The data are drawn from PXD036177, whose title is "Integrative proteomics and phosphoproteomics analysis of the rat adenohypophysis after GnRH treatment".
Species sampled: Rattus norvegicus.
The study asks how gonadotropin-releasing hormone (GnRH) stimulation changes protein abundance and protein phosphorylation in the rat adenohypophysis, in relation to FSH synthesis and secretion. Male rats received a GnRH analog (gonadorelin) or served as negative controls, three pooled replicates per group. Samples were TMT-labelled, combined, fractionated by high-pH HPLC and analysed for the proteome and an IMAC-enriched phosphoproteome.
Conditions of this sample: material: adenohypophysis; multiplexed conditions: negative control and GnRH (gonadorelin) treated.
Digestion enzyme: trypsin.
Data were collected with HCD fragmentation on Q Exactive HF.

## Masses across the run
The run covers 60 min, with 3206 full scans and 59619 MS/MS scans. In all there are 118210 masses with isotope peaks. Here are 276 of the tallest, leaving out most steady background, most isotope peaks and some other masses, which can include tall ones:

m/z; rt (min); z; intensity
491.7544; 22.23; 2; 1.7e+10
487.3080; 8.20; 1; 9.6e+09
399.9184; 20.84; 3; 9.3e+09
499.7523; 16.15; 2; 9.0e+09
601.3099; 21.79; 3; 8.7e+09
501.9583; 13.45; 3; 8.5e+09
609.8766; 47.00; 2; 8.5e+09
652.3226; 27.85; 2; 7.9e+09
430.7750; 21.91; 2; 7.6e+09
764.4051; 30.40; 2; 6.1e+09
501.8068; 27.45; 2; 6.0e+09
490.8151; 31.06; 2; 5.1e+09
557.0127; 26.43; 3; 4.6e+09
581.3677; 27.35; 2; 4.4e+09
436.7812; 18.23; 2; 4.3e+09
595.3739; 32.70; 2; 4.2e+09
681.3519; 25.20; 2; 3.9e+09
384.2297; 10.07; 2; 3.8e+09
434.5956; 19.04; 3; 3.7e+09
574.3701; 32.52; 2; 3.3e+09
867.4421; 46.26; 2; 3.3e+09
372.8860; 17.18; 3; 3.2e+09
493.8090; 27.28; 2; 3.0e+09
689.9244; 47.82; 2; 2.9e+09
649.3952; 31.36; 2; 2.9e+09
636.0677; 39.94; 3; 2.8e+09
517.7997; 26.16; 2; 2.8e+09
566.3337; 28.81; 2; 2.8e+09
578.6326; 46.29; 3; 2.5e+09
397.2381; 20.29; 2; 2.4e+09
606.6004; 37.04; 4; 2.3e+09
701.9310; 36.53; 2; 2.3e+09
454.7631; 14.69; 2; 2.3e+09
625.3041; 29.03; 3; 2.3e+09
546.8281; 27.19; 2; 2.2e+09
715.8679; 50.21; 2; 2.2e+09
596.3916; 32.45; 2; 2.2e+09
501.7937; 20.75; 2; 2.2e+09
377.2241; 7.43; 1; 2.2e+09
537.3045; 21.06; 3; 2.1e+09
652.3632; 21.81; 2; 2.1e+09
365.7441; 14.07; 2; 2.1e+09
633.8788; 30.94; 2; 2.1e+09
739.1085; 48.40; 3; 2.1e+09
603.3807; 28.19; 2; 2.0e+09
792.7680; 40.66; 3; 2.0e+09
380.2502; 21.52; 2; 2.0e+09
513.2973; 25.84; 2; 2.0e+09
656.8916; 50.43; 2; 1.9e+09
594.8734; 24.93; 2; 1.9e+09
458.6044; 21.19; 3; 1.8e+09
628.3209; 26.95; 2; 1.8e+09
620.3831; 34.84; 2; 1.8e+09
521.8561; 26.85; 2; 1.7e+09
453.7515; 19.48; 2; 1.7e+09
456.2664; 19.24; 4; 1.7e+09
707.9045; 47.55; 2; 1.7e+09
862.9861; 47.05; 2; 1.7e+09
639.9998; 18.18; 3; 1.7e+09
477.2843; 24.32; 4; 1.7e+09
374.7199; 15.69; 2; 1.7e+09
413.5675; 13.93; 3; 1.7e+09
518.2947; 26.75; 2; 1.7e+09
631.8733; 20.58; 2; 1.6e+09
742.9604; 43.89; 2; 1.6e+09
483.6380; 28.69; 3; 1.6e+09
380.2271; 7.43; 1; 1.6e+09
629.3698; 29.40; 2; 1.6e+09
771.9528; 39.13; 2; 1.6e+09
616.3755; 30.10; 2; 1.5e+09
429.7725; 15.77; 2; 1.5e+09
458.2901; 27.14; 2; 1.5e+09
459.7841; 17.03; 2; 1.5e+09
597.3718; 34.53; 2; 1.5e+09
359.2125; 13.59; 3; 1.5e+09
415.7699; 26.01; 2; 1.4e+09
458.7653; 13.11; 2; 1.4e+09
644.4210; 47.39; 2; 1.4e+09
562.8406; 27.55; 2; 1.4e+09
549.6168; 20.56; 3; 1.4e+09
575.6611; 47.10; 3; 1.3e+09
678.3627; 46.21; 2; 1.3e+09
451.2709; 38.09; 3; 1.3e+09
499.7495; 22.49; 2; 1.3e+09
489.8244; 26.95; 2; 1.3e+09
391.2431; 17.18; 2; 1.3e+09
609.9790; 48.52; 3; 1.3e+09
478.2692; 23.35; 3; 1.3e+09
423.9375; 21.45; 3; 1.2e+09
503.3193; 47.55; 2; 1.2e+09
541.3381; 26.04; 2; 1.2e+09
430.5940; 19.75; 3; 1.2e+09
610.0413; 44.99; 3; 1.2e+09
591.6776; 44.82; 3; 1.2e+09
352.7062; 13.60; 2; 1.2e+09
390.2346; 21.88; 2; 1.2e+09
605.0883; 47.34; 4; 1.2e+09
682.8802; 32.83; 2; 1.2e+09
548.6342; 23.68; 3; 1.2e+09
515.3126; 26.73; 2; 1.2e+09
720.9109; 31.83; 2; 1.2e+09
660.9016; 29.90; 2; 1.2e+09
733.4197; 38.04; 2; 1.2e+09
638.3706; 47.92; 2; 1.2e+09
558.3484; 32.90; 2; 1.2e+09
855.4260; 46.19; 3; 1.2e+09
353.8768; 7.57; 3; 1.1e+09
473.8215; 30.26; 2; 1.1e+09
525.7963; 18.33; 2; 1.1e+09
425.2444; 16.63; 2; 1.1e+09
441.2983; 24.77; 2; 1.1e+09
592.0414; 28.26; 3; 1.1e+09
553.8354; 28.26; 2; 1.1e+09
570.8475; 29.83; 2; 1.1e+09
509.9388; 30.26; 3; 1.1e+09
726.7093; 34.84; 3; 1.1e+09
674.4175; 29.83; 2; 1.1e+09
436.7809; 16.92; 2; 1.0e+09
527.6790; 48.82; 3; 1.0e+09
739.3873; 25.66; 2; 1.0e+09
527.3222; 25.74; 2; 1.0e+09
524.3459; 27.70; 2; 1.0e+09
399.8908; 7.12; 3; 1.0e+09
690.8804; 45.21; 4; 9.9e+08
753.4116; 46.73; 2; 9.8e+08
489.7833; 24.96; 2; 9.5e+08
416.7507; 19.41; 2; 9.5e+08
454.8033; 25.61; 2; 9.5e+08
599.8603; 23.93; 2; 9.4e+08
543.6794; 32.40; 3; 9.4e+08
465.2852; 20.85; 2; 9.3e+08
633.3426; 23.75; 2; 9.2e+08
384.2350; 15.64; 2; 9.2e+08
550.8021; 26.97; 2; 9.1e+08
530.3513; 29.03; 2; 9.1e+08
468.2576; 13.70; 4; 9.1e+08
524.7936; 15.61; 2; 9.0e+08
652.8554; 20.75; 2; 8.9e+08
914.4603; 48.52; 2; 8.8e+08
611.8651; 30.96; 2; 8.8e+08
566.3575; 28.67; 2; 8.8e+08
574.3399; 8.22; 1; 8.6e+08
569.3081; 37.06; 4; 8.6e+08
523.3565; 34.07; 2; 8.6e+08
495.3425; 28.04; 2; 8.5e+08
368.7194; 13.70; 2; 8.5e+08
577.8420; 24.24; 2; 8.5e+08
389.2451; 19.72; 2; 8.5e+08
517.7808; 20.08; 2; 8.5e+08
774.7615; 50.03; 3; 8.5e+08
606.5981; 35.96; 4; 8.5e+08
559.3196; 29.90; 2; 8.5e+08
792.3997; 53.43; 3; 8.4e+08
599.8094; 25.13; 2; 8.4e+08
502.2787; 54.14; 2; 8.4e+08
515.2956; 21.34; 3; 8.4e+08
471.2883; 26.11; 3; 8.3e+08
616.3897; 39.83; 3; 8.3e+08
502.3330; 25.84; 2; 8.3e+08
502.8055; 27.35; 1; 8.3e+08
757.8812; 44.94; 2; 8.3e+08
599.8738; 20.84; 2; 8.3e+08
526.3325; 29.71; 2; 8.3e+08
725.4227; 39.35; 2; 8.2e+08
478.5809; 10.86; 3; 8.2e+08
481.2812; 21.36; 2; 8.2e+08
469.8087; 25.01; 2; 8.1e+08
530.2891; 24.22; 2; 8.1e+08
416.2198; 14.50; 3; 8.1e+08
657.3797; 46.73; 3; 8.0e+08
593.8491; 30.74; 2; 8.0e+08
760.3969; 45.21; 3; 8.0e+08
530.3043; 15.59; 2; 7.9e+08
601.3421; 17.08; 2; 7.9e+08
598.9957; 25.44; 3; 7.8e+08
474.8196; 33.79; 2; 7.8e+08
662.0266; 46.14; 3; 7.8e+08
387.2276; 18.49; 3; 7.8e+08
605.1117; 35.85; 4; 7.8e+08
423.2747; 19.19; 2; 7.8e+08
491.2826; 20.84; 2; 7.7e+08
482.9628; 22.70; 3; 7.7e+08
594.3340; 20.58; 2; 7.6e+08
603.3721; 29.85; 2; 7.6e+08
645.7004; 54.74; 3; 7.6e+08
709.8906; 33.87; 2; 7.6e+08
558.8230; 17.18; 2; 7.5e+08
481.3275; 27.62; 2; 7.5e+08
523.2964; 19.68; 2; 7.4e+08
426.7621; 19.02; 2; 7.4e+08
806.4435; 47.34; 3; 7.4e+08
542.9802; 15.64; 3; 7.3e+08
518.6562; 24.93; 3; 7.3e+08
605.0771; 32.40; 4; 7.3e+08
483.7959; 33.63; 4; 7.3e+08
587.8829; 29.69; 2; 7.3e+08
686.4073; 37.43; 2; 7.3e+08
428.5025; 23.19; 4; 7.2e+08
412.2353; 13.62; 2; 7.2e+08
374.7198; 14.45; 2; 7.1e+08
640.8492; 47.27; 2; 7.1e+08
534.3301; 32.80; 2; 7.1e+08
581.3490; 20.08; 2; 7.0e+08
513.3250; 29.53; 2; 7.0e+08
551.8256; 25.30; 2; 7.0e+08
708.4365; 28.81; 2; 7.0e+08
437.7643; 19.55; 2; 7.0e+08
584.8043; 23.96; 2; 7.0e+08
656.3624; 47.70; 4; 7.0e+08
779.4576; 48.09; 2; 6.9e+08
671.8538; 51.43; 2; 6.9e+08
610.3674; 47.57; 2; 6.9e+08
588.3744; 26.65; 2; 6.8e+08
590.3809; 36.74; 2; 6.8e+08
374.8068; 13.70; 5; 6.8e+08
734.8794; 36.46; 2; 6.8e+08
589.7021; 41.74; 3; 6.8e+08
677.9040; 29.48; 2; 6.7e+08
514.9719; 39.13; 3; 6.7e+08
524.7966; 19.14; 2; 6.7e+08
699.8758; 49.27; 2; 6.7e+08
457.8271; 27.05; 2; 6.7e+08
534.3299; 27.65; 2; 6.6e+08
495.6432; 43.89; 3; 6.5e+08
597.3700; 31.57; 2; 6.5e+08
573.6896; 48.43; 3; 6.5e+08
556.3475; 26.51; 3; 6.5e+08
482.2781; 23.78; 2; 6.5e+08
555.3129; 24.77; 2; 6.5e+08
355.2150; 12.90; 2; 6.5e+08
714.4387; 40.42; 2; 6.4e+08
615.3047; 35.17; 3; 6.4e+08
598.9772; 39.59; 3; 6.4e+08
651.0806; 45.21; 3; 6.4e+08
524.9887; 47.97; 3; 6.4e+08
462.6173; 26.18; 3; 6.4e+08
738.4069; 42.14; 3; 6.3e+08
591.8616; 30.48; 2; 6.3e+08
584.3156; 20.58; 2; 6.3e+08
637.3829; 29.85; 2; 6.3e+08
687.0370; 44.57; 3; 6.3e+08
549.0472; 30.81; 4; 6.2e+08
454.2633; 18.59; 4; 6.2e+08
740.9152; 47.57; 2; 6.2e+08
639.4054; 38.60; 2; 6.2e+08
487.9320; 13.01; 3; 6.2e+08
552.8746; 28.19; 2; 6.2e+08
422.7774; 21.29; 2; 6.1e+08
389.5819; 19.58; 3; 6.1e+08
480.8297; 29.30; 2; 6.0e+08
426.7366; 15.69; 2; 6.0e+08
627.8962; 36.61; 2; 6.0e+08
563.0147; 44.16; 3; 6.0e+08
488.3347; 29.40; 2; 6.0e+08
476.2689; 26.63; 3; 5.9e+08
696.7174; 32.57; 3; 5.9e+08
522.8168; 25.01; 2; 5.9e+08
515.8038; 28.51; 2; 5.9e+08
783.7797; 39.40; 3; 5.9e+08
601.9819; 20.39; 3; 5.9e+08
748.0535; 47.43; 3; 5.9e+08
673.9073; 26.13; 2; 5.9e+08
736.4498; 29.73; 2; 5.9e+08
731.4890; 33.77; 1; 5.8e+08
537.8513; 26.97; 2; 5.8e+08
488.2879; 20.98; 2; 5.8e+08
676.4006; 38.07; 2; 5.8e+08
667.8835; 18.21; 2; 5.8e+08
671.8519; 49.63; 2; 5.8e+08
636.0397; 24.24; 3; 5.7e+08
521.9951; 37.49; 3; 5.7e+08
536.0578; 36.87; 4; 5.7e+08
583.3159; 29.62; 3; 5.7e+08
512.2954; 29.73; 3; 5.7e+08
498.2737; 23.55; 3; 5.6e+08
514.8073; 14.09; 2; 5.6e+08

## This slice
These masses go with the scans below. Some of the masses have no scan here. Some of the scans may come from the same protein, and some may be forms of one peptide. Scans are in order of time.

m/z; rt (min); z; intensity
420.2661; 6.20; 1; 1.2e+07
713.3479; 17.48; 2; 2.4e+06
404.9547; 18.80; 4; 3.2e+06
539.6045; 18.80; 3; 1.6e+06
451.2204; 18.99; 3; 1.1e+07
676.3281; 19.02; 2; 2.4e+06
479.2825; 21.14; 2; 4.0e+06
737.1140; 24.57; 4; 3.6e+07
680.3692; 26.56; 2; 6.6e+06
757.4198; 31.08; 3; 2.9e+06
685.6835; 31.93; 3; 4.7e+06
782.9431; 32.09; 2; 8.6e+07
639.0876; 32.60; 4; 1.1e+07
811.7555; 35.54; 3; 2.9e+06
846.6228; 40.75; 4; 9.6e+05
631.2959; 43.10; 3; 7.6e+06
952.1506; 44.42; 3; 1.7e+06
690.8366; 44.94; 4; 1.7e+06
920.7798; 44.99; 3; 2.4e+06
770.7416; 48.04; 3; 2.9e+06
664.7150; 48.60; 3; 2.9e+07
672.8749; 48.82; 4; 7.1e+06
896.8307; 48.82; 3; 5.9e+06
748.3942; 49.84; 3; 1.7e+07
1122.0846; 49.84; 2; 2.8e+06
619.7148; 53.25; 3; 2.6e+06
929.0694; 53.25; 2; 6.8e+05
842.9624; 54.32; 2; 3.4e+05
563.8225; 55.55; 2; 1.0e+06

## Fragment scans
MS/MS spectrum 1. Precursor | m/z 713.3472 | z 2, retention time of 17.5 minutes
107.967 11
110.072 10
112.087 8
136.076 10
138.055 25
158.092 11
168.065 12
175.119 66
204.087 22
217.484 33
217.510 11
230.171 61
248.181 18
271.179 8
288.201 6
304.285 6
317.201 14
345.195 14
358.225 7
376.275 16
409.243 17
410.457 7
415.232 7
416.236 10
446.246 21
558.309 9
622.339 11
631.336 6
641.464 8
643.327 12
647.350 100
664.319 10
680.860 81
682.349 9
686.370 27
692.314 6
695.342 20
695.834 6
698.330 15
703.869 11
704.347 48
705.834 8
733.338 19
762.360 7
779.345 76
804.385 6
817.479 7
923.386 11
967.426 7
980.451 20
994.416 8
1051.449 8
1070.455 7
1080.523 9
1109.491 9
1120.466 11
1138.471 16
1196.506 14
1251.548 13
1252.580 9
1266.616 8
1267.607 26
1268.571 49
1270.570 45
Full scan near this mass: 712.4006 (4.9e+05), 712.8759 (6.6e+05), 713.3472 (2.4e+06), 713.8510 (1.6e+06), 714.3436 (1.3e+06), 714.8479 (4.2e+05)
Fragment assignments: 647.350 (y7), 779.345 (b5), 175.119 (y1), 230.171 (cleaved tag), 704.347 (p-18^2), 446.246 (b2), 980.451 (y10), 1138.471 (b10), 317.201 (b1), 1251.548 (b11), 1120.466 (b10-18), 158.092 (y1-17), 923.386 (b7), 664.319 (b4), 1109.491 (y11), 1051.449 (b9), 271.179 (y2-17), 994.416 (b8), 112.087 (immonium R-17), 415.232 (y4-17), 762.360 (y8), 288.201 (y2)
Possible identities: {"(+229.16)-SESMDSGAGSIR": 0.99}
Protein: ATPase inhibitor, mitochondrial (Atp5if1, Q03344)

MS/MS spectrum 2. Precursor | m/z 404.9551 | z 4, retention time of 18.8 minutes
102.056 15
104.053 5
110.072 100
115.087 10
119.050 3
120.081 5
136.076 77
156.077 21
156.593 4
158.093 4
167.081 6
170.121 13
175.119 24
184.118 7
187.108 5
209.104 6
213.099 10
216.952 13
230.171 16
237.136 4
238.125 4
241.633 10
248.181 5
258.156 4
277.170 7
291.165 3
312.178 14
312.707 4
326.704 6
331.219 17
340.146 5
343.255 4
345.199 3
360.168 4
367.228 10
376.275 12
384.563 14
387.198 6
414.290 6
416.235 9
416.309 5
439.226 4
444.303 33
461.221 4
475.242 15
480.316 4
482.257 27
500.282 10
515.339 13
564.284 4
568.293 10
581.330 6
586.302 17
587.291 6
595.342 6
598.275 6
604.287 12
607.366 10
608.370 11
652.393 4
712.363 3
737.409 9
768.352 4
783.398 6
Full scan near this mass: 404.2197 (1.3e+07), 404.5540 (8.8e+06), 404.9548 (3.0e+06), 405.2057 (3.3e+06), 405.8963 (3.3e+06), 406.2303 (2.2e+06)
Fragment assignments: 110.072 (immonium H), 482.257 (b2), 156.077 (y1), 230.171 (cleaved tag), 475.242 (HVHT internal), 367.228 (b1), 241.633 (b2^2), 213.099 (y2), 184.118 (b1^2), 581.330 (b3), 783.398 (b5), 598.275 (y5), 104.053 (immonium M), 340.146 (MAH internal), 120.081 (immonium F), 360.168 (y3), 461.221 (y4), 712.363 (b4), 291.165 (b3^2)
Possible identities: {"(+229.16)-HDVMAHVHTFGH": 0.99}
Protein: Adenylosuccinate lyase (Adsl, A6HSY1)

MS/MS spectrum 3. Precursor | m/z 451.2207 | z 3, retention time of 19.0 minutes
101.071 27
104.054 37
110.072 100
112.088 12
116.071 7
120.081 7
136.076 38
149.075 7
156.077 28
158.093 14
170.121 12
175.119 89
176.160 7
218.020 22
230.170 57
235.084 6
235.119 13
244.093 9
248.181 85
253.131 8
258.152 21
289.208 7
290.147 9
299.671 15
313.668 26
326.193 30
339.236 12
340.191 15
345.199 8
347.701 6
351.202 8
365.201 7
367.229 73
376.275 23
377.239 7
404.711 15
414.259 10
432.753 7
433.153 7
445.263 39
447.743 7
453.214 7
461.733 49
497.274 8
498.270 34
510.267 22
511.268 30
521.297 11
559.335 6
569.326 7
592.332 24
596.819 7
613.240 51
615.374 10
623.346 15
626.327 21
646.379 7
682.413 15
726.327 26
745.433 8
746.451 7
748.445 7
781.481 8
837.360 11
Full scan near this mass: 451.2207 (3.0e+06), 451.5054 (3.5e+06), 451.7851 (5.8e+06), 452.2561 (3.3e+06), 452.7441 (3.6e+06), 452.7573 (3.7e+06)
Fragment assignments: 110.072 (immonium H), 175.119 (y1), 367.229 (b1), 230.170 (cleaved tag), 613.240 (y4), 136.076 (immonium Y), 104.054 (immonium M), 498.270 (b2), 101.071 (immonium Q), 313.668 (b3^2), 726.327 (y5), 626.327 (b3), 158.093 (y1-17), 112.088 (immonium R-17), 339.236 (a1), 837.360 (y6-17), 290.147 (y2), 433.153 (y3-17)
Possible identities: {"(+229.16)-HMQLYC(+57.02)DR": 0.99}
Protein: DNA replication licensing factor MCM5 (Mcm5, A0ABK0M285)

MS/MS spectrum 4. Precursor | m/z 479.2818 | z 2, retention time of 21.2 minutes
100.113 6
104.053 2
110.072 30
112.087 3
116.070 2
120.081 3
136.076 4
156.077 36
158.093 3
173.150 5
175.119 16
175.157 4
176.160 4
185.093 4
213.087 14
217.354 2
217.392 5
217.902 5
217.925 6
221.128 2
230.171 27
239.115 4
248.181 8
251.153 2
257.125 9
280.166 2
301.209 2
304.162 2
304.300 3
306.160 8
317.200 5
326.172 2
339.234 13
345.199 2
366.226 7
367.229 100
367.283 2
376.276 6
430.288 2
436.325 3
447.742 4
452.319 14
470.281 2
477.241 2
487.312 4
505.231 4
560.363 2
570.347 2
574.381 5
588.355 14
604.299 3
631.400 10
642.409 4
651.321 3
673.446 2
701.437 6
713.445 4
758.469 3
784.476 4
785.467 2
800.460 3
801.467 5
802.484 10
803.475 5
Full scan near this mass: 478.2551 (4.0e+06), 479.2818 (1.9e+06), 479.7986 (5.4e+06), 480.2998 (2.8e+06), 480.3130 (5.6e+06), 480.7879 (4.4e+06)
Fragment assignments: 156.077 (y1), 110.072 (immonium H), 230.171 (cleaved tag), 588.355 (b4), 802.484 (b6), 257.125 (y2), 701.437 (b5), 317.200 (b1), 784.476 (b6-18), 239.115 (y2-18), 487.312 (b3), 570.347 (b4-18), 673.446 (a5), 430.288 (b2), 560.363 (a4), 470.281 (p-18^2)
Possible identities: {"(+229.16)-SIGTITH": 0.99}
Protein: Basement membrane-specific heparan sulfate proteoglycan core protein (Lama1, D4A409)

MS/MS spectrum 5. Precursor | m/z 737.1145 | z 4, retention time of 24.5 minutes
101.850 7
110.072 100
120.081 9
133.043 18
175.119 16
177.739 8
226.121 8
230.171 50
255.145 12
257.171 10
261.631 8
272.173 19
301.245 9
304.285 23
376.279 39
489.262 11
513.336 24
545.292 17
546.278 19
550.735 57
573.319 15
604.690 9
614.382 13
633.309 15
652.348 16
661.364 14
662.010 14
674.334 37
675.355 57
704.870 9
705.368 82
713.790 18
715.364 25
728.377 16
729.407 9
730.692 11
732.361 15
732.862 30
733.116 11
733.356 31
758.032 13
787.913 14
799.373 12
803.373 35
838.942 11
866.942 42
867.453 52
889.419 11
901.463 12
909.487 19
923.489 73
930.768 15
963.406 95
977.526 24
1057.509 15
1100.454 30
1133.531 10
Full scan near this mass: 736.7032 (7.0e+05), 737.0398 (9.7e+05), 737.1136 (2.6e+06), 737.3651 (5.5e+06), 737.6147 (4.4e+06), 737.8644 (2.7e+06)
Fragment assignments: 110.072 (immonium H), 963.406 (y7), 923.489 (b14^2), 550.735 (y8^2), 675.355 (b8^2), 230.171 (cleaved tag), 866.942 (b13^2), 674.334 (y5), 803.373 (y6), 733.356 (b5), 1100.454 (y8), 732.862 (p-17^4), 715.364 (b9-17^2), 272.173 (y2), 133.043 (immonium C(cam)), 545.292 (y4), 175.119 (y1), 573.319 (b4), 1057.509 (y16^2), 787.913 (b11^2), 758.032 (b17^3), 255.145 (y2-17), 733.116 (p-17^4+i), 226.121 (PGA internal)
Possible identities: {"(+229.16)-ASGQC(+57.02)VC(+57.02)K(+229.16)PGATGLHC(+57.02)EEC(+57.02)LPR": 0.99}
Protein: Basement membrane-specific heparan sulfate proteoglycan core protein (Lama1, D4A409)

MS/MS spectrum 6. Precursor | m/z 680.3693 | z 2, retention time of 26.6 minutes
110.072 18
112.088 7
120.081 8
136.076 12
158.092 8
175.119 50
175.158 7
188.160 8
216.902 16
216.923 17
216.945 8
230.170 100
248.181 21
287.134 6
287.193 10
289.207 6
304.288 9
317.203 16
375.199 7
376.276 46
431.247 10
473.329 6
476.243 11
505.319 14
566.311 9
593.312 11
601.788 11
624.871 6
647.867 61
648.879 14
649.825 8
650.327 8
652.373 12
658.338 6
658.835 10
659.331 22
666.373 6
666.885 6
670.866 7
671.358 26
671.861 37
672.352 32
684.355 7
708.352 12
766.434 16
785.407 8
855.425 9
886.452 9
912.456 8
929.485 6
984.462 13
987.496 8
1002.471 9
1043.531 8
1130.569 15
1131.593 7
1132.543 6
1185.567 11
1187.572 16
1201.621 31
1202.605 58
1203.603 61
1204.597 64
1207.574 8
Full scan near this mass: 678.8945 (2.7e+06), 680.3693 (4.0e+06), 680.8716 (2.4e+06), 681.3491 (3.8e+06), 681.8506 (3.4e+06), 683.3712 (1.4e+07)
Fragment assignments: 230.170 (cleaved tag), 376.276 (y1), 671.861 (p-17^2), 671.358 (p-18^2), 317.203 (b1), 766.434 (y4), 505.319 (y2), 984.462 (b6), 136.076 (immonium Y), 708.352 (b4), 431.247 (b2), 566.311 (a3), 855.425 (b5), 912.456 (y5-17), 1043.531 (y6), 120.081 (immonium F), 375.199 (y4-17^2), 929.485 (y5), 289.207 (a1)
Possible identities: {"(+229.16)-SNYNFEK(+229.16)": 0.99}
Protein: GTP-binding nuclear protein Ran (Ran, P62828) (or a close relative)

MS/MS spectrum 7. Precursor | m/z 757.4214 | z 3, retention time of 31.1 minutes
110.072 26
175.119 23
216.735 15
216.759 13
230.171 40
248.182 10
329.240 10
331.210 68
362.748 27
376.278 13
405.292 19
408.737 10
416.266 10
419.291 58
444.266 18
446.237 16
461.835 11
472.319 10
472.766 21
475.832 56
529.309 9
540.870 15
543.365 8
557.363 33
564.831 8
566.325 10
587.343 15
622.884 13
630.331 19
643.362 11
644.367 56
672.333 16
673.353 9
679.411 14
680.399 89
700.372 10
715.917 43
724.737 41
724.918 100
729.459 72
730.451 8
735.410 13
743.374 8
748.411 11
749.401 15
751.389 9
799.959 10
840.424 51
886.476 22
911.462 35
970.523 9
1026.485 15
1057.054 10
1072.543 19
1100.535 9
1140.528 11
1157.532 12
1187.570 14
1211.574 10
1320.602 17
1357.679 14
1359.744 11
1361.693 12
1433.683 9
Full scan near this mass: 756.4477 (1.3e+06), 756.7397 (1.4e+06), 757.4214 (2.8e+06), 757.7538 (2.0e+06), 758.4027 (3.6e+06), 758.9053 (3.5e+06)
Fragment assignments: 680.399 (b7^2), 331.210 (y3), 419.291 (b3^2), 475.832 (b4^2), 840.424 (y8), 715.917 (b8^2), 230.171 (cleaved tag), 911.462 (y9), 557.363 (b5^2), 362.748 (b2^2), 110.072 (immonium H), 175.119 (y1), 1320.602 (y12), 672.333 (y6), 446.237 (y4), 1026.485 (y10), 622.884 (b6^2), 1157.532 (y11), 799.959 (b10^2), 970.523 (b13^2), 1433.683 (y13), 743.374 (y7)
Possible identities: {"(+229.16)-K(+229.16)HIIYMDAPAPEN(+0.98)GVR": 0.99}
Protein: Basement membrane-specific heparan sulfate proteoglycan core protein (Lama1, D4A409)

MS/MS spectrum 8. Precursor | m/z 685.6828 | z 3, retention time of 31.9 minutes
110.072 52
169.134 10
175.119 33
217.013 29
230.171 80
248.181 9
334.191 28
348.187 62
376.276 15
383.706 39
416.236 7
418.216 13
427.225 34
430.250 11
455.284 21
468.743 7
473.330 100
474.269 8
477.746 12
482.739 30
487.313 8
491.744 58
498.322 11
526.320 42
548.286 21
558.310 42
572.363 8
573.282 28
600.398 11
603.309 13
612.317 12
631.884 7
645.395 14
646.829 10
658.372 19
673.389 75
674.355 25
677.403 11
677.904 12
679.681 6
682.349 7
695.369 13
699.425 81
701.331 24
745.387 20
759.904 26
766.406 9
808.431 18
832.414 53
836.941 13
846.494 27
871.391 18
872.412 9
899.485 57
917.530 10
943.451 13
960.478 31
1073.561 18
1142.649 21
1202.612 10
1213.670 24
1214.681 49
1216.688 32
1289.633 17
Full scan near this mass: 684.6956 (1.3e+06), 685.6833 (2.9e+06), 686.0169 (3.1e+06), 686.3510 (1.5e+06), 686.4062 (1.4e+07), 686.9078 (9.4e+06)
Fragment assignments: 230.171 (cleaved tag), 348.187 (b4^2), 491.744 (b7^2), 832.414 (y8), 110.072 (immonium H), 558.310 (b3), 383.706 (b5^2), 427.225 (b6^2), 175.119 (y1), 960.478 (y9), 482.739 (b7-18^2), 674.355 (y6), 548.286 (b8^2), 745.387 (y7), 1073.561 (y10), 1289.633 (y12), 695.369 (b4), 603.309 (y5), 418.216 (b6-18^2), 943.451 (y9-17), 612.317 (b9^2), 430.250 (b2), 646.829 (b10-18^2), 1202.612 (y11), 766.406 (b5), 474.269 (y4), 682.349 (b11-18^2), 679.681 (p-18^3)
Possible identities: {"(+229.16)-AEQHASELQSAAEALDR": 0.99}
Protein: Basement membrane-specific heparan sulfate proteoglycan core protein (Lama1, D4A409)

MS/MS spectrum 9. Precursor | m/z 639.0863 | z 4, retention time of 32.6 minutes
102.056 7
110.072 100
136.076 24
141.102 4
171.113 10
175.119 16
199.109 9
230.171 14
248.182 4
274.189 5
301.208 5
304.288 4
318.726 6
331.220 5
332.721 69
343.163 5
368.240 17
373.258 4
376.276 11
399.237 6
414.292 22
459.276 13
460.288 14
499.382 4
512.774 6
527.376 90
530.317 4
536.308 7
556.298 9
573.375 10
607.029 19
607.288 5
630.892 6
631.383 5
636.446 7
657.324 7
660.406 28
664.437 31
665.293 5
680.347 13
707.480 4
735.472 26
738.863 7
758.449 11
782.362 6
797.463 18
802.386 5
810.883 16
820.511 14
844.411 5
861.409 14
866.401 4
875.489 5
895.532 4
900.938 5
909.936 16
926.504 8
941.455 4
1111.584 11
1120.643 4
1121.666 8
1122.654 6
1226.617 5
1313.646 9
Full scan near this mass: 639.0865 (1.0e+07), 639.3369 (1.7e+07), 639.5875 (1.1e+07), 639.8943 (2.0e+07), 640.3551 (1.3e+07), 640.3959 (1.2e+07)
Fragment assignments: 110.072 (immonium H), 527.376 (b3), 332.721 (b4^2), 664.437 (b4), 660.406 (y6), 735.472 (b5), 136.076 (immonium Y), 414.292 (b2), 797.463 (y7), 368.240 (b5^2), 810.883 (y15^2), 175.119 (y1), 909.936 (y17^2), 861.409 (y16^2), 230.171 (cleaved tag), 460.288 (y4), 1111.584 (y10), 573.375 (y5), 171.113 (PT-28 internal), 556.298 (y10^2), 199.109 (PT internal), 1313.646 (y12), 926.504 (y8), 657.324 (y12^2), 102.056 (immonium E), 738.863 (y13^2), 399.237 (y7^2), 1226.617 (y11), 343.163 (PTGS internal), 274.189 (y2), 900.938 (y17-18^2), 301.208 (b1), 499.382 (a3), 373.258 (y3), 530.317 (b9-18^2), 707.480 (a5)
Possible identities: {"(+229.16)-ALLHAPTGSYSDGQEHSISVVR": 0.99}
Protein: Basement membrane-specific heparan sulfate proteoglycan core protein (Lama1, D4A409)

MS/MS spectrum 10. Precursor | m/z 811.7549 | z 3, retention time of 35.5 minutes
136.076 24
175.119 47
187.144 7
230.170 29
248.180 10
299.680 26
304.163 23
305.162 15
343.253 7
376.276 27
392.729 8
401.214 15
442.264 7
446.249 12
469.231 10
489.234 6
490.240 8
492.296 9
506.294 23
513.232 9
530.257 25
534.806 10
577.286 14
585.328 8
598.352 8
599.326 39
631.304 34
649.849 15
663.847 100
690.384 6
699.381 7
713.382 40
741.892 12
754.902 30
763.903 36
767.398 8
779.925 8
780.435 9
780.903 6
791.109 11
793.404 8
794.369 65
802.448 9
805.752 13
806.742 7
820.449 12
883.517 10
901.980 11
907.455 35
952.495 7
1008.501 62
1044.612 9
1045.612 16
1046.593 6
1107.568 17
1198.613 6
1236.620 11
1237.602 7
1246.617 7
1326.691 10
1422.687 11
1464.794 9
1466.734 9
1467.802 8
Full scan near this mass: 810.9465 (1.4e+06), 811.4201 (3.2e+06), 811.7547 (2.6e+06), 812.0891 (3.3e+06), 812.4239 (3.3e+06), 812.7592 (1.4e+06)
Fragment assignments: 663.847 (b10^2), 794.369 (y6), 1008.501 (y8), 175.119 (y1), 713.382 (b11^2), 599.326 (b9^2), 763.903 (b12^2), 907.455 (y7), 631.304 (y5), 754.902 (b12-18^2), 230.170 (cleaved tag), 299.680 (b3^2), 530.257 (y4), 136.076 (immonium Y), 304.163 (y2), 506.294 (b7^2), 1107.568 (y9), 805.752 (p-18^3), 820.449 (b13^2), 1422.687 (y12), 1236.620 (y10), 901.980 (b14^2), 534.806 (b8^2), 1326.691 (b10), 883.517 (b6), 513.232 (y4-17), 598.352 (b3), 392.729 (b5^2), 442.264 (b6^2), 952.495 (b15^2)
Possible identities: {"(+229.16)-RPDVSVQGEEVTLYTPEER": 0.98}
Protein: Exosome complex component RRP45 (Exosc9, Q4QR75)

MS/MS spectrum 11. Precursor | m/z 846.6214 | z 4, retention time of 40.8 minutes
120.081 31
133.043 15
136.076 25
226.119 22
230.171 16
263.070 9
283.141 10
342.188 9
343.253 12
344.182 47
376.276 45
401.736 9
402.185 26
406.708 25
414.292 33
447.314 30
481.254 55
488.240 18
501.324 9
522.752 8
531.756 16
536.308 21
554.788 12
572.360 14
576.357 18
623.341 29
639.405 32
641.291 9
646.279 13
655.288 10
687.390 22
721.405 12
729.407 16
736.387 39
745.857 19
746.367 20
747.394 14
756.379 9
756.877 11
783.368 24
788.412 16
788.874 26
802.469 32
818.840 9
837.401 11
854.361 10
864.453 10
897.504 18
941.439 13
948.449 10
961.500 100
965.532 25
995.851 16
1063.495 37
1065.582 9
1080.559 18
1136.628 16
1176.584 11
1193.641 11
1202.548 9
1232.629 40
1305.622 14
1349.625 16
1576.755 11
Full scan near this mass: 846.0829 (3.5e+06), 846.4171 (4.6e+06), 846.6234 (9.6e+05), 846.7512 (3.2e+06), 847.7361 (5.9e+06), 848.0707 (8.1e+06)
Fragment assignments: 376.276 (y1), 1063.495 (b8), 623.341 (y3), 783.368 (y4), 687.390 (b5), 536.308 (y2), 230.171 (cleaved tag), 133.043 (immonium C(cam)), 572.360 (b4), 1305.622 (b10), 941.439 (y6), 1176.584 (b9), 501.324 (b3)
Possible identities: {"(+229.16)-GTLADTC(+57.02)DLEQGLC(+57.02)SC(+57.02)TEDSGTC(+57.02)SC(+57.02)K(+229.16)": 0.90}
Protein: Basement membrane-specific heparan sulfate proteoglycan core protein (Lama1, D4A409)
Apparently also in the isolation window: (+229.16)-IAPQYYDM(+15.99)SNFPQC(+57.02)EAK(+229.16) [z=3] - 414.292 (b2), 447.314 (y2), 576.357 (y3), 639.405 (b4), 736.387 (y4), 802.469 (b5), 961.500 (y6), 965.532 (b6), 1080.559 (b7)

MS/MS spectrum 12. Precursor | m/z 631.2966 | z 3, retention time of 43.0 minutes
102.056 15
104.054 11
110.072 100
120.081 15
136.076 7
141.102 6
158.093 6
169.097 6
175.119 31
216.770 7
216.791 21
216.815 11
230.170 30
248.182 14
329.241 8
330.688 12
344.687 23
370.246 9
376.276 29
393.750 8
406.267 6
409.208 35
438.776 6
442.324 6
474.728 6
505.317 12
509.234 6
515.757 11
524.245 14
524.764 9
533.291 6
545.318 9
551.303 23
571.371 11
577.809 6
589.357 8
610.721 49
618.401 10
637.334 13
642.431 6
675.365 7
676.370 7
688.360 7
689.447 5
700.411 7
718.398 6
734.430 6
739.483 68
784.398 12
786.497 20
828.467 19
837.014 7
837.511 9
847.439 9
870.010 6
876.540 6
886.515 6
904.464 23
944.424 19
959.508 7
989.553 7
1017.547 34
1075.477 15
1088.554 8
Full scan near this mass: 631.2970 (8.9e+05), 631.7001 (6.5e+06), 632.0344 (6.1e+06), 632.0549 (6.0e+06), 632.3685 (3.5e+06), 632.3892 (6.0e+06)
Fragment assignments: 110.072 (immonium H), 409.208 (b5^2), 175.119 (y1), 230.170 (cleaved tag), 551.303 (b3), 344.687 (b4^2), 944.424 (y7), 102.056 (immonium E), 1075.477 (y8), 120.081 (immonium F), 524.245 (y4), 637.334 (y5), 784.398 (y6), 104.054 (immonium M), 688.360 (b4), 136.076 (immonium Y), 474.728 (b6^2), 158.093 (y1-17), 533.291 (b3-18)
Possible identities: {"(+229.16)-YASHEMC(+57.02)FLFSDR": 0.99}
Protein: Adenylosuccinate lyase (Adsl, A6HSY1)

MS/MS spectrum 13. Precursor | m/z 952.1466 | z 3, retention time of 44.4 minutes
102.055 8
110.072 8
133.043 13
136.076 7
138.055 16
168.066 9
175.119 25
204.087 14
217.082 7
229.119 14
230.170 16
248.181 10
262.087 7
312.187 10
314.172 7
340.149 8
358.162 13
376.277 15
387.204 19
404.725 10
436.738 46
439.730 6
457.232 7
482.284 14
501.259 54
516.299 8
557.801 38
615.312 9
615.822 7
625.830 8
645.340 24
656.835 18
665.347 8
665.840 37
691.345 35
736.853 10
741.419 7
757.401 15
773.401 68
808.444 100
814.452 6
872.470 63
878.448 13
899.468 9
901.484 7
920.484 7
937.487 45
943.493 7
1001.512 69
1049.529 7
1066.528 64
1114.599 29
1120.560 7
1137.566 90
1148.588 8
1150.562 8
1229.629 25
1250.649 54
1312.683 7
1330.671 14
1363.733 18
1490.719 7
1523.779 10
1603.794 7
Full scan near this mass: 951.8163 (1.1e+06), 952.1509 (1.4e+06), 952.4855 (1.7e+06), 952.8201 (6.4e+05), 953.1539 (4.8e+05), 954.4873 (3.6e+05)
Fragment assignments: 808.444 (y7), 1137.566 (y10), 1001.512 (b8), 773.401 (b6), 1066.528 (y9), 872.470 (b7), 1250.649 (y11), 937.487 (y8), 1114.599 (b9), 175.119 (y1), 1229.629 (b10), 645.340 (b5), 387.204 (C(+57.02)LL internal), 1363.733 (y12), 230.170 (cleaved tag), 1330.671 (b11), 229.119 (VE internal), 482.284 (y4), 133.043 (immonium C(cam)), 358.162 (ELD internal), 1523.779 (y13), 404.725 (y7^2), 516.299 (b4), 625.830 (y11^2), 102.055 (immonium E), 340.149 (ELD-18 internal), 110.072 (immonium H), 457.232 (VELD internal), 314.172 (LAE internal), 217.082 (SE internal), 1603.794 (b13), 262.087 (TC(+57.02) internal)
Possible identities: {"(+229.16)-AAGSEQVELDTC(+57.02)LLAEEPTQGLHR selected as M+1": 0.99}
Protein: Basement membrane-specific heparan sulfate proteoglycan core protein (Lama1, D4A409)

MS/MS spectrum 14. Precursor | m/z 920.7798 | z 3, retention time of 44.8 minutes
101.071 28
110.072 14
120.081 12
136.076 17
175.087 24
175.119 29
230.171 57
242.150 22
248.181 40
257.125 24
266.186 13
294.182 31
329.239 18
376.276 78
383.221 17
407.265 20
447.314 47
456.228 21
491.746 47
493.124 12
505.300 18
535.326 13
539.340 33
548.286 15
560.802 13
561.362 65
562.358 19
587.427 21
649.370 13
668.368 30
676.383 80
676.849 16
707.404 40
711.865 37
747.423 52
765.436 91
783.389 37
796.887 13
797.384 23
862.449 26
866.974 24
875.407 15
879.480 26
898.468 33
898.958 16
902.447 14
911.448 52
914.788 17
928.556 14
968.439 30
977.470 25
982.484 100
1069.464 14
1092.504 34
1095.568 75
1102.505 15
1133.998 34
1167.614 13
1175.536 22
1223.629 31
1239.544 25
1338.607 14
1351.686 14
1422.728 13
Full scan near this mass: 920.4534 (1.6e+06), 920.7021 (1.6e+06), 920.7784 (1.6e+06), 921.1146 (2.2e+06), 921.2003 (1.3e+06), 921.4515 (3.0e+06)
Fragment assignments: 982.484 (b6), 676.383 (y4), 376.276 (y1), 1095.568 (b7), 561.362 (y3), 230.171 (cleaved tag), 911.448 (b5), 747.423 (y5), 447.314 (y2), 783.389 (b4), 1092.504 (y8), 1223.629 (b8), 668.368 (b3), 101.071 (immonium Q), 862.449 (y6), 977.470 (y7), 1239.544 (y9), 257.125 (QQ internal), 1175.536 (y9-64), 242.150 (LQ internal), 505.300 (b2), 136.076 (immonium Y), 1351.686 (b9), 1338.607 (y10), 1422.728 (b10), 120.081 (immonium F), 493.124 (M(+15.99)DDD internal)
Possible identities: {"(+229.16)-QFYDQALQQAVM(+15.99)DDDAN(+0.98)NAK(+229.16)": 0.95}
Protein: CD81 antigen (Cd81, Q62745)

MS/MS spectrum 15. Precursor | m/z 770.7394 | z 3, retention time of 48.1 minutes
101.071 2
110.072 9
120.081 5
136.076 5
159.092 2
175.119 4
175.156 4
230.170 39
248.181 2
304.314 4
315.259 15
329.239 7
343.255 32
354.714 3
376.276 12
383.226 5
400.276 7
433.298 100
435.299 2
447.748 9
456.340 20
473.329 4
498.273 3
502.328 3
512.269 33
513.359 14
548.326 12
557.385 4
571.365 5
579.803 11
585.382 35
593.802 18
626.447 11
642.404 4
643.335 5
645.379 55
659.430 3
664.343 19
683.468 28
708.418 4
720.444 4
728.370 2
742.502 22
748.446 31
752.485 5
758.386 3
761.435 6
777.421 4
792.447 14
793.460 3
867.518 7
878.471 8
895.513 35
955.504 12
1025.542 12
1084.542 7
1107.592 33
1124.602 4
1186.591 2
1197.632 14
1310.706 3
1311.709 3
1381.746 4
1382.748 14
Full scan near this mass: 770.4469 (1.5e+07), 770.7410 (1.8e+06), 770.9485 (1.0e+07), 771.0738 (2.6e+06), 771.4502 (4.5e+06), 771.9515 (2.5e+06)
Fragment assignments: 230.170 (cleaved tag), 1107.592 (y10-17), 512.269 (b7^2), 343.255 (b1), 456.340 (b2), 664.343 (y6), 593.802 (b8^2), 315.259 (a1), 1025.542 (y9), 110.072 (immonium H), 447.748 (b6^2), 878.471 (y8), 571.365 (b3), 136.076 (immonium Y), 643.335 (b9^2), 120.081 (immonium F), 383.226 (b5^2), 175.119 (y1), 1124.602 (y10), 777.421 (y7), 708.418 (b4), 758.386 (b11-18^2), 354.714 (b4^2), 1186.591 (b8)
Possible identities: {"(+229.16)-LLDHGEEYVFTLPSAYAR": 0.99}
Protein: Oxysterol-binding protein (Osbpl10, F1LWM8)

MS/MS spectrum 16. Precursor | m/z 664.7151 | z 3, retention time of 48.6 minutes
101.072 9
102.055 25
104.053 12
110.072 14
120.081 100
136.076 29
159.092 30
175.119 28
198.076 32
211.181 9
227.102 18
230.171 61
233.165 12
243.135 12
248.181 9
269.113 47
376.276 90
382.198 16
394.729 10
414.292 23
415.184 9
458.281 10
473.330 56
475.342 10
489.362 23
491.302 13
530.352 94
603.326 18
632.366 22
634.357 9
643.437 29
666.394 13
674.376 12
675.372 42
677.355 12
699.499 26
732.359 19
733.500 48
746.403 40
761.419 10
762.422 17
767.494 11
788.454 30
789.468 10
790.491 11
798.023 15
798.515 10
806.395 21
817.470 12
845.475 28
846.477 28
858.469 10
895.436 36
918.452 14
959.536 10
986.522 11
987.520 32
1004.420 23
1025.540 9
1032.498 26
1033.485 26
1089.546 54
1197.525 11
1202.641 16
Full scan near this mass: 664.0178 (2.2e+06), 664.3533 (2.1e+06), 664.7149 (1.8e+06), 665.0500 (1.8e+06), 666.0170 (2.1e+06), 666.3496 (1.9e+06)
Fragment assignments: 120.081 (immonium F), 530.352 (y3), 376.276 (y1), 230.171 (cleaved tag), 473.330 (y2), 1089.546 (b9), 675.372 (b5), 788.454 (b6), 643.437 (y4), 102.055 (immonium E), 1202.641 (b10), 104.053 (immonium M), 415.184 (LEGD internal)
Possible identities: {"(+229.16)-VM(+15.99)AGALEGDLFIGPK(+229.16)": 0.60, "(+229.16)-VM(+15.99)AGALEGDIFIGPK(+229.16)": 0.40}
I/L variants: identical fragment masses.
Protein: Alpha-centractin (Actr1a, P85515)

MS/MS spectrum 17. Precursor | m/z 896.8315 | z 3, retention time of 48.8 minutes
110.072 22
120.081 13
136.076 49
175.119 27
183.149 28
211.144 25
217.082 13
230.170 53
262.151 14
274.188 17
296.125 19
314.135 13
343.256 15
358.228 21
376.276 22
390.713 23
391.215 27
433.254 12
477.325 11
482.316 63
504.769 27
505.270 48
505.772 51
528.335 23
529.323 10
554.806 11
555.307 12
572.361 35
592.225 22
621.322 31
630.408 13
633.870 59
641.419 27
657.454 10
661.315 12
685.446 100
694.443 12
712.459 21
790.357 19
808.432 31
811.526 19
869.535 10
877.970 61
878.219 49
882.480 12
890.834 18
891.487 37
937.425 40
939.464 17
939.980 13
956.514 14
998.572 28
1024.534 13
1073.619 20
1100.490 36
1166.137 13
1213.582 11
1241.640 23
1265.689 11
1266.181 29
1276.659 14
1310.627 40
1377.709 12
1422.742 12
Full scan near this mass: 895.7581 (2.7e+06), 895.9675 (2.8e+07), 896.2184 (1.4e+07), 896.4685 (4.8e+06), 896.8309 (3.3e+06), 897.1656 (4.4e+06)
Fragment assignments: 482.316 (y4^2), 633.870 (y7^2), 230.170 (cleaved tag), 136.076 (immonium Y), 808.432 (y10^2), 641.419 (b4), 528.335 (b3), 376.276 (y1), 712.459 (b5), 358.228 (b1), 1073.619 (b8), 811.526 (b6), 890.834 (p-18^3), 120.081 (immonium F), 1024.534 (y14^2), 1166.137 (y17^2), 1422.742 (b11), 694.443 (b5-18), 477.325 (y2)
Possible identities: {"(+229.16)-QGLLAVFDAYDTSDK(+229.16)ETK(+229.16)": 0.99}
Protein: Basement membrane-specific heparan sulfate proteoglycan core protein (Lama1, D4A409)

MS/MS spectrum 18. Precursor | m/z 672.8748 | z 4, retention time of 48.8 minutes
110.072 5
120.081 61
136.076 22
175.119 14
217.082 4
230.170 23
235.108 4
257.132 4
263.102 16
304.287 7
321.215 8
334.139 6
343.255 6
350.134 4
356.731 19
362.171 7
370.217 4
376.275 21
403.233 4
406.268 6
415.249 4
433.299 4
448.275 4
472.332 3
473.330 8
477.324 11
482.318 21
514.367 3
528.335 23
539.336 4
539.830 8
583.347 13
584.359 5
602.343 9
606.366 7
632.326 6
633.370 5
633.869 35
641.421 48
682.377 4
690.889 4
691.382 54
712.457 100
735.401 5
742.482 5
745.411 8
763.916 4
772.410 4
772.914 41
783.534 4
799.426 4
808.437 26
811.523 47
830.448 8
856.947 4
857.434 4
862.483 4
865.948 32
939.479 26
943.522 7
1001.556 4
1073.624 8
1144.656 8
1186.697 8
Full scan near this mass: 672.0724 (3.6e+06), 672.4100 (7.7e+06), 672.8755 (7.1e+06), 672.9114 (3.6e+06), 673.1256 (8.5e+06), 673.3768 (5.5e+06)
The same neutral mass as scan 17, in a different charge state and at about the same time. The peaks in common include scan 17's b5, b6, b8, y1, y2, y4^2, y7^2 and y10^2.
Fragment assignments: 712.457 (b5), 120.081 (immonium F), 691.382 (y8^2), 641.421 (b4), 811.523 (b6), 772.914 (y9^2), 633.869 (y7^2), 865.948 (y11^2), 939.479 (y12^2), 808.437 (y10^2), 230.170 (cleaved tag), 528.335 (b3), 136.076 (immonium Y), 482.318 (y4^2), 376.275 (y1), 263.102 (FD internal), 583.347 (y6^2), 477.324 (y2), 539.830 (y5^2), 1144.656 (b9), 1073.624 (b8), 362.171 (VFD internal), 606.366 (y3), 334.139 (FDA internal), 682.377 (y8-18^2), 856.947 (y11-18^2), 415.249 (b2), 799.426 (y10-18^2), 763.916 (y9-18^2), 857.434 (y11-17^2), 235.108 (AY internal), 783.534 (a6), 350.134 (DAY internal), 217.082 (DT internal)
Possible identities: {"(+229.16)-QGLLAVFDAYDTSDK(+229.16)ETK(+229.16)": 0.99}
Protein: Basement membrane-specific heparan sulfate proteoglycan core protein (Lama1, D4A409)

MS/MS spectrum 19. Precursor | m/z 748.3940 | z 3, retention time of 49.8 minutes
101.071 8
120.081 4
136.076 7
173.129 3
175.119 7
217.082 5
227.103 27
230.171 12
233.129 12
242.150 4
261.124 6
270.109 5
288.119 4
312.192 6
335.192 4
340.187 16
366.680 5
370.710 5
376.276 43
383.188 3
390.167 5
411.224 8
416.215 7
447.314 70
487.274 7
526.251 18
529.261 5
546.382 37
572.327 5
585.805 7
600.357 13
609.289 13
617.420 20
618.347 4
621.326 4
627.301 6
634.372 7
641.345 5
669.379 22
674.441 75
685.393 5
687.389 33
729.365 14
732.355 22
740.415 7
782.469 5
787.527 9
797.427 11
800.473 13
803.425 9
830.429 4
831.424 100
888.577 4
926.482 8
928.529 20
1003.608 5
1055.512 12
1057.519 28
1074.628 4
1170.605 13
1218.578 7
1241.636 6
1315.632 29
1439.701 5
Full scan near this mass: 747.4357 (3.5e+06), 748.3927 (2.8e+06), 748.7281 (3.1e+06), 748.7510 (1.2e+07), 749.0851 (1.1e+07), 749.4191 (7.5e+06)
Fragment assignments: 687.389 (b5), 1315.632 (y10), 669.379 (b5-18), 928.529 (b7), 800.473 (b6), 600.357 (b4), 230.171 (cleaved tag), 1055.512 (y8), 797.427 (y6), 926.482 (y7), 101.071 (immonium Q), 175.119 (y1), 487.274 (b3), 1218.578 (y9), 136.076 (immonium Y), 634.372 (y5), 782.469 (b6-18), 390.167 (PYE internal), 120.081 (immonium F)
Possible identities: {"(+229.16)-AEGLSLQPYEEYFNVVR": 0.99}
Protein: Basement membrane-specific heparan sulfate proteoglycan core protein (Lama1, D4A409)
Apparently also in the isolation window: (+229.16)-DLNC(+57.02)VPEIADTLGAVAK(+229.16) [z=3] - 376.276 (y1), 447.314 (y2), 546.382 (y3), 572.327 (b3), 617.420 (y4), 674.441 (y5), 732.355 (b4), 787.527 (y6), 831.424 (b5), 888.577 (y7), 1057.519 (b7), 1170.605 (b8), 1241.636 (b9)

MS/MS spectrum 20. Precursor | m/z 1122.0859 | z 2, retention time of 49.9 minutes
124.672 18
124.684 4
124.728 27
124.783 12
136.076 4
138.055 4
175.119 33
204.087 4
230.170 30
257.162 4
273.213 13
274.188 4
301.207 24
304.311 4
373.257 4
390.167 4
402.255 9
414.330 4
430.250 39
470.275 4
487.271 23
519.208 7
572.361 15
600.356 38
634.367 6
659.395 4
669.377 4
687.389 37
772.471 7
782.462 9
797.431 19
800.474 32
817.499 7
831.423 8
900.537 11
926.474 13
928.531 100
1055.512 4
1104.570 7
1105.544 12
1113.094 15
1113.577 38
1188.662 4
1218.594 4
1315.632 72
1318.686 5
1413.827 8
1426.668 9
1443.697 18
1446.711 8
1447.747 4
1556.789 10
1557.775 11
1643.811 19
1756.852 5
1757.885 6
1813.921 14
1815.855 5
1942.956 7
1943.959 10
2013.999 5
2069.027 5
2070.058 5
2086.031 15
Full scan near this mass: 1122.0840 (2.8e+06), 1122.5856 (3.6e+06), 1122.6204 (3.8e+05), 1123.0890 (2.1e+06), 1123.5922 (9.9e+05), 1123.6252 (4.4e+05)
The same neutral mass as scan 19, at another charge and at about the same time. Shared peaks include that scan's b7, y1, y5, y6, y7, y8, y9 and y10.
Fragment assignments: 928.531 (b7), 1315.632 (y10), 430.250 (b2), 1113.577 (p-17^2), 600.356 (b4), 687.389 (b5), 175.119 (y1), 800.474 (b6), 230.170 (cleaved tag), 301.207 (b1), 487.271 (b3), 1643.811 (y13), 797.431 (y6), 1443.697 (y11), 572.361 (a4), 1813.921 (y15), 926.474 (y7), 273.213 (a1), 900.537 (a7), 1556.789 (y12), 1943.959 (y16+i), 1426.668 (y11-17), 782.462 (b6-18), 402.255 (a2), 519.208 (PYEE internal), 1942.956 (y16), 634.367 (y5), 1756.852 (b13), 2069.027 (b16), 274.188 (y2), 1218.594 (y9), 1188.662 (b9), 470.275 (y4-17), 390.167 (PYE internal), 136.076 (immonium Y), 659.395 (a5), 373.257 (y3), 669.377 (b5-18), 1055.512 (y8), 257.162 (y2-17)
Possible identities: {"(+229.16)-AEGLSLQPYEEYFNVVR": 0.99}
Protein: Basement membrane-specific heparan sulfate proteoglycan core protein (Lama1, D4A409)

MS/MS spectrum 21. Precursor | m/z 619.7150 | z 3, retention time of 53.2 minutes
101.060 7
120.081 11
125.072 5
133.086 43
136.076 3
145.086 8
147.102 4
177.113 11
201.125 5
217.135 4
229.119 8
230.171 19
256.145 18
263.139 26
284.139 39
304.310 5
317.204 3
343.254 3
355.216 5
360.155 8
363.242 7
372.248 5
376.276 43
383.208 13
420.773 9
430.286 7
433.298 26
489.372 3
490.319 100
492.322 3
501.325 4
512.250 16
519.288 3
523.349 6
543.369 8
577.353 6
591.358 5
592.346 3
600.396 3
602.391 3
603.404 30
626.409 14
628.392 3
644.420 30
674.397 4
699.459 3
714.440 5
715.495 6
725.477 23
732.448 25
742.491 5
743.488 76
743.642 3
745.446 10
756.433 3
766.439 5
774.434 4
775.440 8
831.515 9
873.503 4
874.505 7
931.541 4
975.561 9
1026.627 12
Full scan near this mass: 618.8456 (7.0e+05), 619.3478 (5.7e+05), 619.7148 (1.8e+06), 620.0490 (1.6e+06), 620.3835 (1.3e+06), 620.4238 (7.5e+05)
Fragment assignments: 490.319 (y3), 743.488 (b5), 376.276 (y1), 284.139 (PW internal), 644.420 (b4), 603.404 (y4), 433.298 (y2), 732.448 (y5), 725.477 (b5-18), 230.171 (cleaved tag), 256.145 (PW-28 internal), 512.250 (PWVE internal), 626.409 (b4-18), 383.208 (VPW internal), 1026.627 (b7), 831.515 (y6), 229.119 (VE internal), 543.369 (b3), 430.286 (b2), 715.495 (a5), 201.125 (TV internal), 317.204 (b1)
Possible identities: {"(+229.16)-SILTVPWVELGGK(+229.16)": 0.99}
Protein: Oxysterol-binding protein (Osbpl10, F1LWM8)

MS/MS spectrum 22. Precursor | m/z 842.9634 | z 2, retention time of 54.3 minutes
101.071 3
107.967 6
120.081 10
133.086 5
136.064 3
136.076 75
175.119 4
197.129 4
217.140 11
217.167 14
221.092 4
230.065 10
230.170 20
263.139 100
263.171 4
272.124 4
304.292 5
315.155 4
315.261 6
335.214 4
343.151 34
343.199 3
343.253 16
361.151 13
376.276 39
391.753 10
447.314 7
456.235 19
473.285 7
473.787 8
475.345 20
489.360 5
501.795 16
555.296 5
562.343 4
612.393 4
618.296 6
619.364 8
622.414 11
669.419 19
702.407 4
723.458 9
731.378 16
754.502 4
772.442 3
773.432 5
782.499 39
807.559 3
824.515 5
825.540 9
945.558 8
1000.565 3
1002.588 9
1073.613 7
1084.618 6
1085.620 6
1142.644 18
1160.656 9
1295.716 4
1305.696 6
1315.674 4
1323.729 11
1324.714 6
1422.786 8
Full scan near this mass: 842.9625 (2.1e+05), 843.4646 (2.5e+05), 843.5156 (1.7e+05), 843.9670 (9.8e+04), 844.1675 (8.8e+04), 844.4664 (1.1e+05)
Fragment assignments: 263.139 (y2), 136.076 (immonium Y), 782.499 (b6), 230.170 (cleaved tag), 669.419 (b5), 1142.644 (b10-18), 343.253 (b1), 1323.729 (b11), 120.081 (immonium F), 1160.656 (b10), 1002.588 (b8), 945.558 (b7), 1422.786 (b12), 1073.613 (b9), 315.261 (a1), 1305.696 (b11-18), 221.092 (YG internal), 612.393 (b4), 197.129 (VP internal), 1295.716 (a11), 754.502 (a6), 343.199 (TAGI internal)
Possible identities: {"(+229.16)-IPTAGIYGASYVPF": 0.99}
Protein: RNA-binding protein 47 (Rbm47, Q66H68)

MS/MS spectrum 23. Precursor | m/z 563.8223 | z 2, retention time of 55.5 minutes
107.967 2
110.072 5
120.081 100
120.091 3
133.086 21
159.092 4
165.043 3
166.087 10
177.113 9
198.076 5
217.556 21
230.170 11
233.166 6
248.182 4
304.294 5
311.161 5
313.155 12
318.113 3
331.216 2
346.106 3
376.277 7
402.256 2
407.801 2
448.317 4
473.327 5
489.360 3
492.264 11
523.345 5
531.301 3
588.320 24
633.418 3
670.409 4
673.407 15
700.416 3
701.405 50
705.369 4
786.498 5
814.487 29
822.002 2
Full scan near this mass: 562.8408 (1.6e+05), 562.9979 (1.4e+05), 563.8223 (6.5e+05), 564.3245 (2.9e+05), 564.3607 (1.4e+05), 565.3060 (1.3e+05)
Fragment assignments: 120.081 (immonium F), 701.405 (b5), 814.487 (b6), 588.320 (b4), 673.407 (a5), 313.155 (y2), 230.170 (cleaved tag), 166.087 (y1), 786.498 (a6), 531.301 (b3), 402.256 (b2)
Possible identities: {"(+229.16)-ATEGILFF": 0.98}
Protein: Exosome complex component RRP45 (Exosc9, Q4QR75)

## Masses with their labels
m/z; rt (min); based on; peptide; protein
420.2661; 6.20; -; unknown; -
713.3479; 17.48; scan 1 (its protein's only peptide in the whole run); (+229.16)-SESMDSGAGSIR; Atp5if1 (rests on one peptide)
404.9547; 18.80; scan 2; (+229.16)-HDVMAHVHTFGH; Adsl
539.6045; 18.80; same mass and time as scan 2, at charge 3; (+229.16)-HDVMAHVHTFGH; Adsl
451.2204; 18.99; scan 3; (+229.16)-HMQLYC(+57.02)DR; Mcm5
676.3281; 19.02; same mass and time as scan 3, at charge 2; (+229.16)-HMQLYC(+57.02)DR; Mcm5
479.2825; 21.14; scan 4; (+229.16)-SIGTITH; Lama1
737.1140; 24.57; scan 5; (+229.16)-ASGQC(+57.02)VC(+57.02)K(+229.16)PGATGLHC(+57.02)EEC(+57.02)LPR; Lama1
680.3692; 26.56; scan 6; (+229.16)-SNYNFEK(+229.16); Ran (or a close relative)
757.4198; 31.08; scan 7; (+229.16)-K(+229.16)HIIYMDAPAPEN(+0.98)GVR; Lama1
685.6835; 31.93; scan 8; (+229.16)-AEQHASELQSAAEALDR; Lama1
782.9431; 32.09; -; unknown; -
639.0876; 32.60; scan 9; (+229.16)-ALLHAPTGSYSDGQEHSISVVR; Lama1
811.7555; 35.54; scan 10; (+229.16)-RPDVSVQGEEVTLYTPEER; Exosc9
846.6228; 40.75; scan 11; (+229.16)-GTLADTC(+57.02)DLEQGLC(+57.02)SC(+57.02)TEDSGTC(+57.02)SC(+57.02)K(+229.16); Lama1
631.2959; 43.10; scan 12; (+229.16)-YASHEMC(+57.02)FLFSDR; Adsl
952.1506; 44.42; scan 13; (+229.16)-AAGSEQVELDTC(+57.02)LLAEEPTQGLHR selected as M+1; Lama1
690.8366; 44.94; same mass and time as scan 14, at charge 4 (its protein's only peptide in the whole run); (+229.16)-QFYDQALQQAVM(+15.99)DDDAN(+0.98)NAK(+229.16); Cd81 (rests on one peptide)
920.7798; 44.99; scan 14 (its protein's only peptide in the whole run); (+229.16)-QFYDQALQQAVM(+15.99)DDDAN(+0.98)NAK(+229.16); Cd81 (rests on one peptide)
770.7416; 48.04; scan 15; (+229.16)-LLDHGEEYVFTLPSAYAR; Osbpl10
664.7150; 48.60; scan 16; (+229.16)-VM(+15.99)AGALEGDLFIGPK(+229.16) (I or L uncertain); Actr1a
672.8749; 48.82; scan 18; (+229.16)-QGLLAVFDAYDTSDK(+229.16)ETK(+229.16); Lama1
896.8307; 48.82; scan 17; (+229.16)-QGLLAVFDAYDTSDK(+229.16)ETK(+229.16); Lama1
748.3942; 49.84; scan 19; (+229.16)-AEGLSLQPYEEYFNVVR; Lama1
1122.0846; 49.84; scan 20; (+229.16)-AEGLSLQPYEEYFNVVR; Lama1
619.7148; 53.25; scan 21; (+229.16)-SILTVPWVELGGK(+229.16); Osbpl10
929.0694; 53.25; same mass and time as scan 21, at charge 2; (+229.16)-SILTVPWVELGGK(+229.16); Osbpl10
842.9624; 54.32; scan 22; (+229.16)-IPTAGIYGASYVPF; Rbm47
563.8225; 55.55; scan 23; (+229.16)-ATEGILFF; Exosc9

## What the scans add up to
- Scans 2 and 12: 2 peptides of Adenylosuccinate lyase (Adsl, A6HSY1). These scans cover residues 21-33 and 86-97 of its 484 residues.
- Scans 4, 5, 7, 8, 9, 11, 13, 17, 18, 19 and 20: 9 peptides of Basement membrane-specific heparan sulfate proteoglycan core protein (Lama1, D4A409). These scans cover residues 630-646, 1103-1128, 1274-1289, 1531-1552, 1878-1894, 2405-2422, 2575-2596, 2668-2691 and 2857-2863 of its 3083 residues.
- Scans 10 and 23: 2 peptides of Exosome complex component RRP45 (Exosc9, Q4QR75). These scans cover residues 71-78 and 162-180 of its 437 residues.
- Scans 15 and 21: 2 peptides of Oxysterol-binding protein (Osbpl10, F1LWM8). These scans cover residues 582-612 of its 766 residues.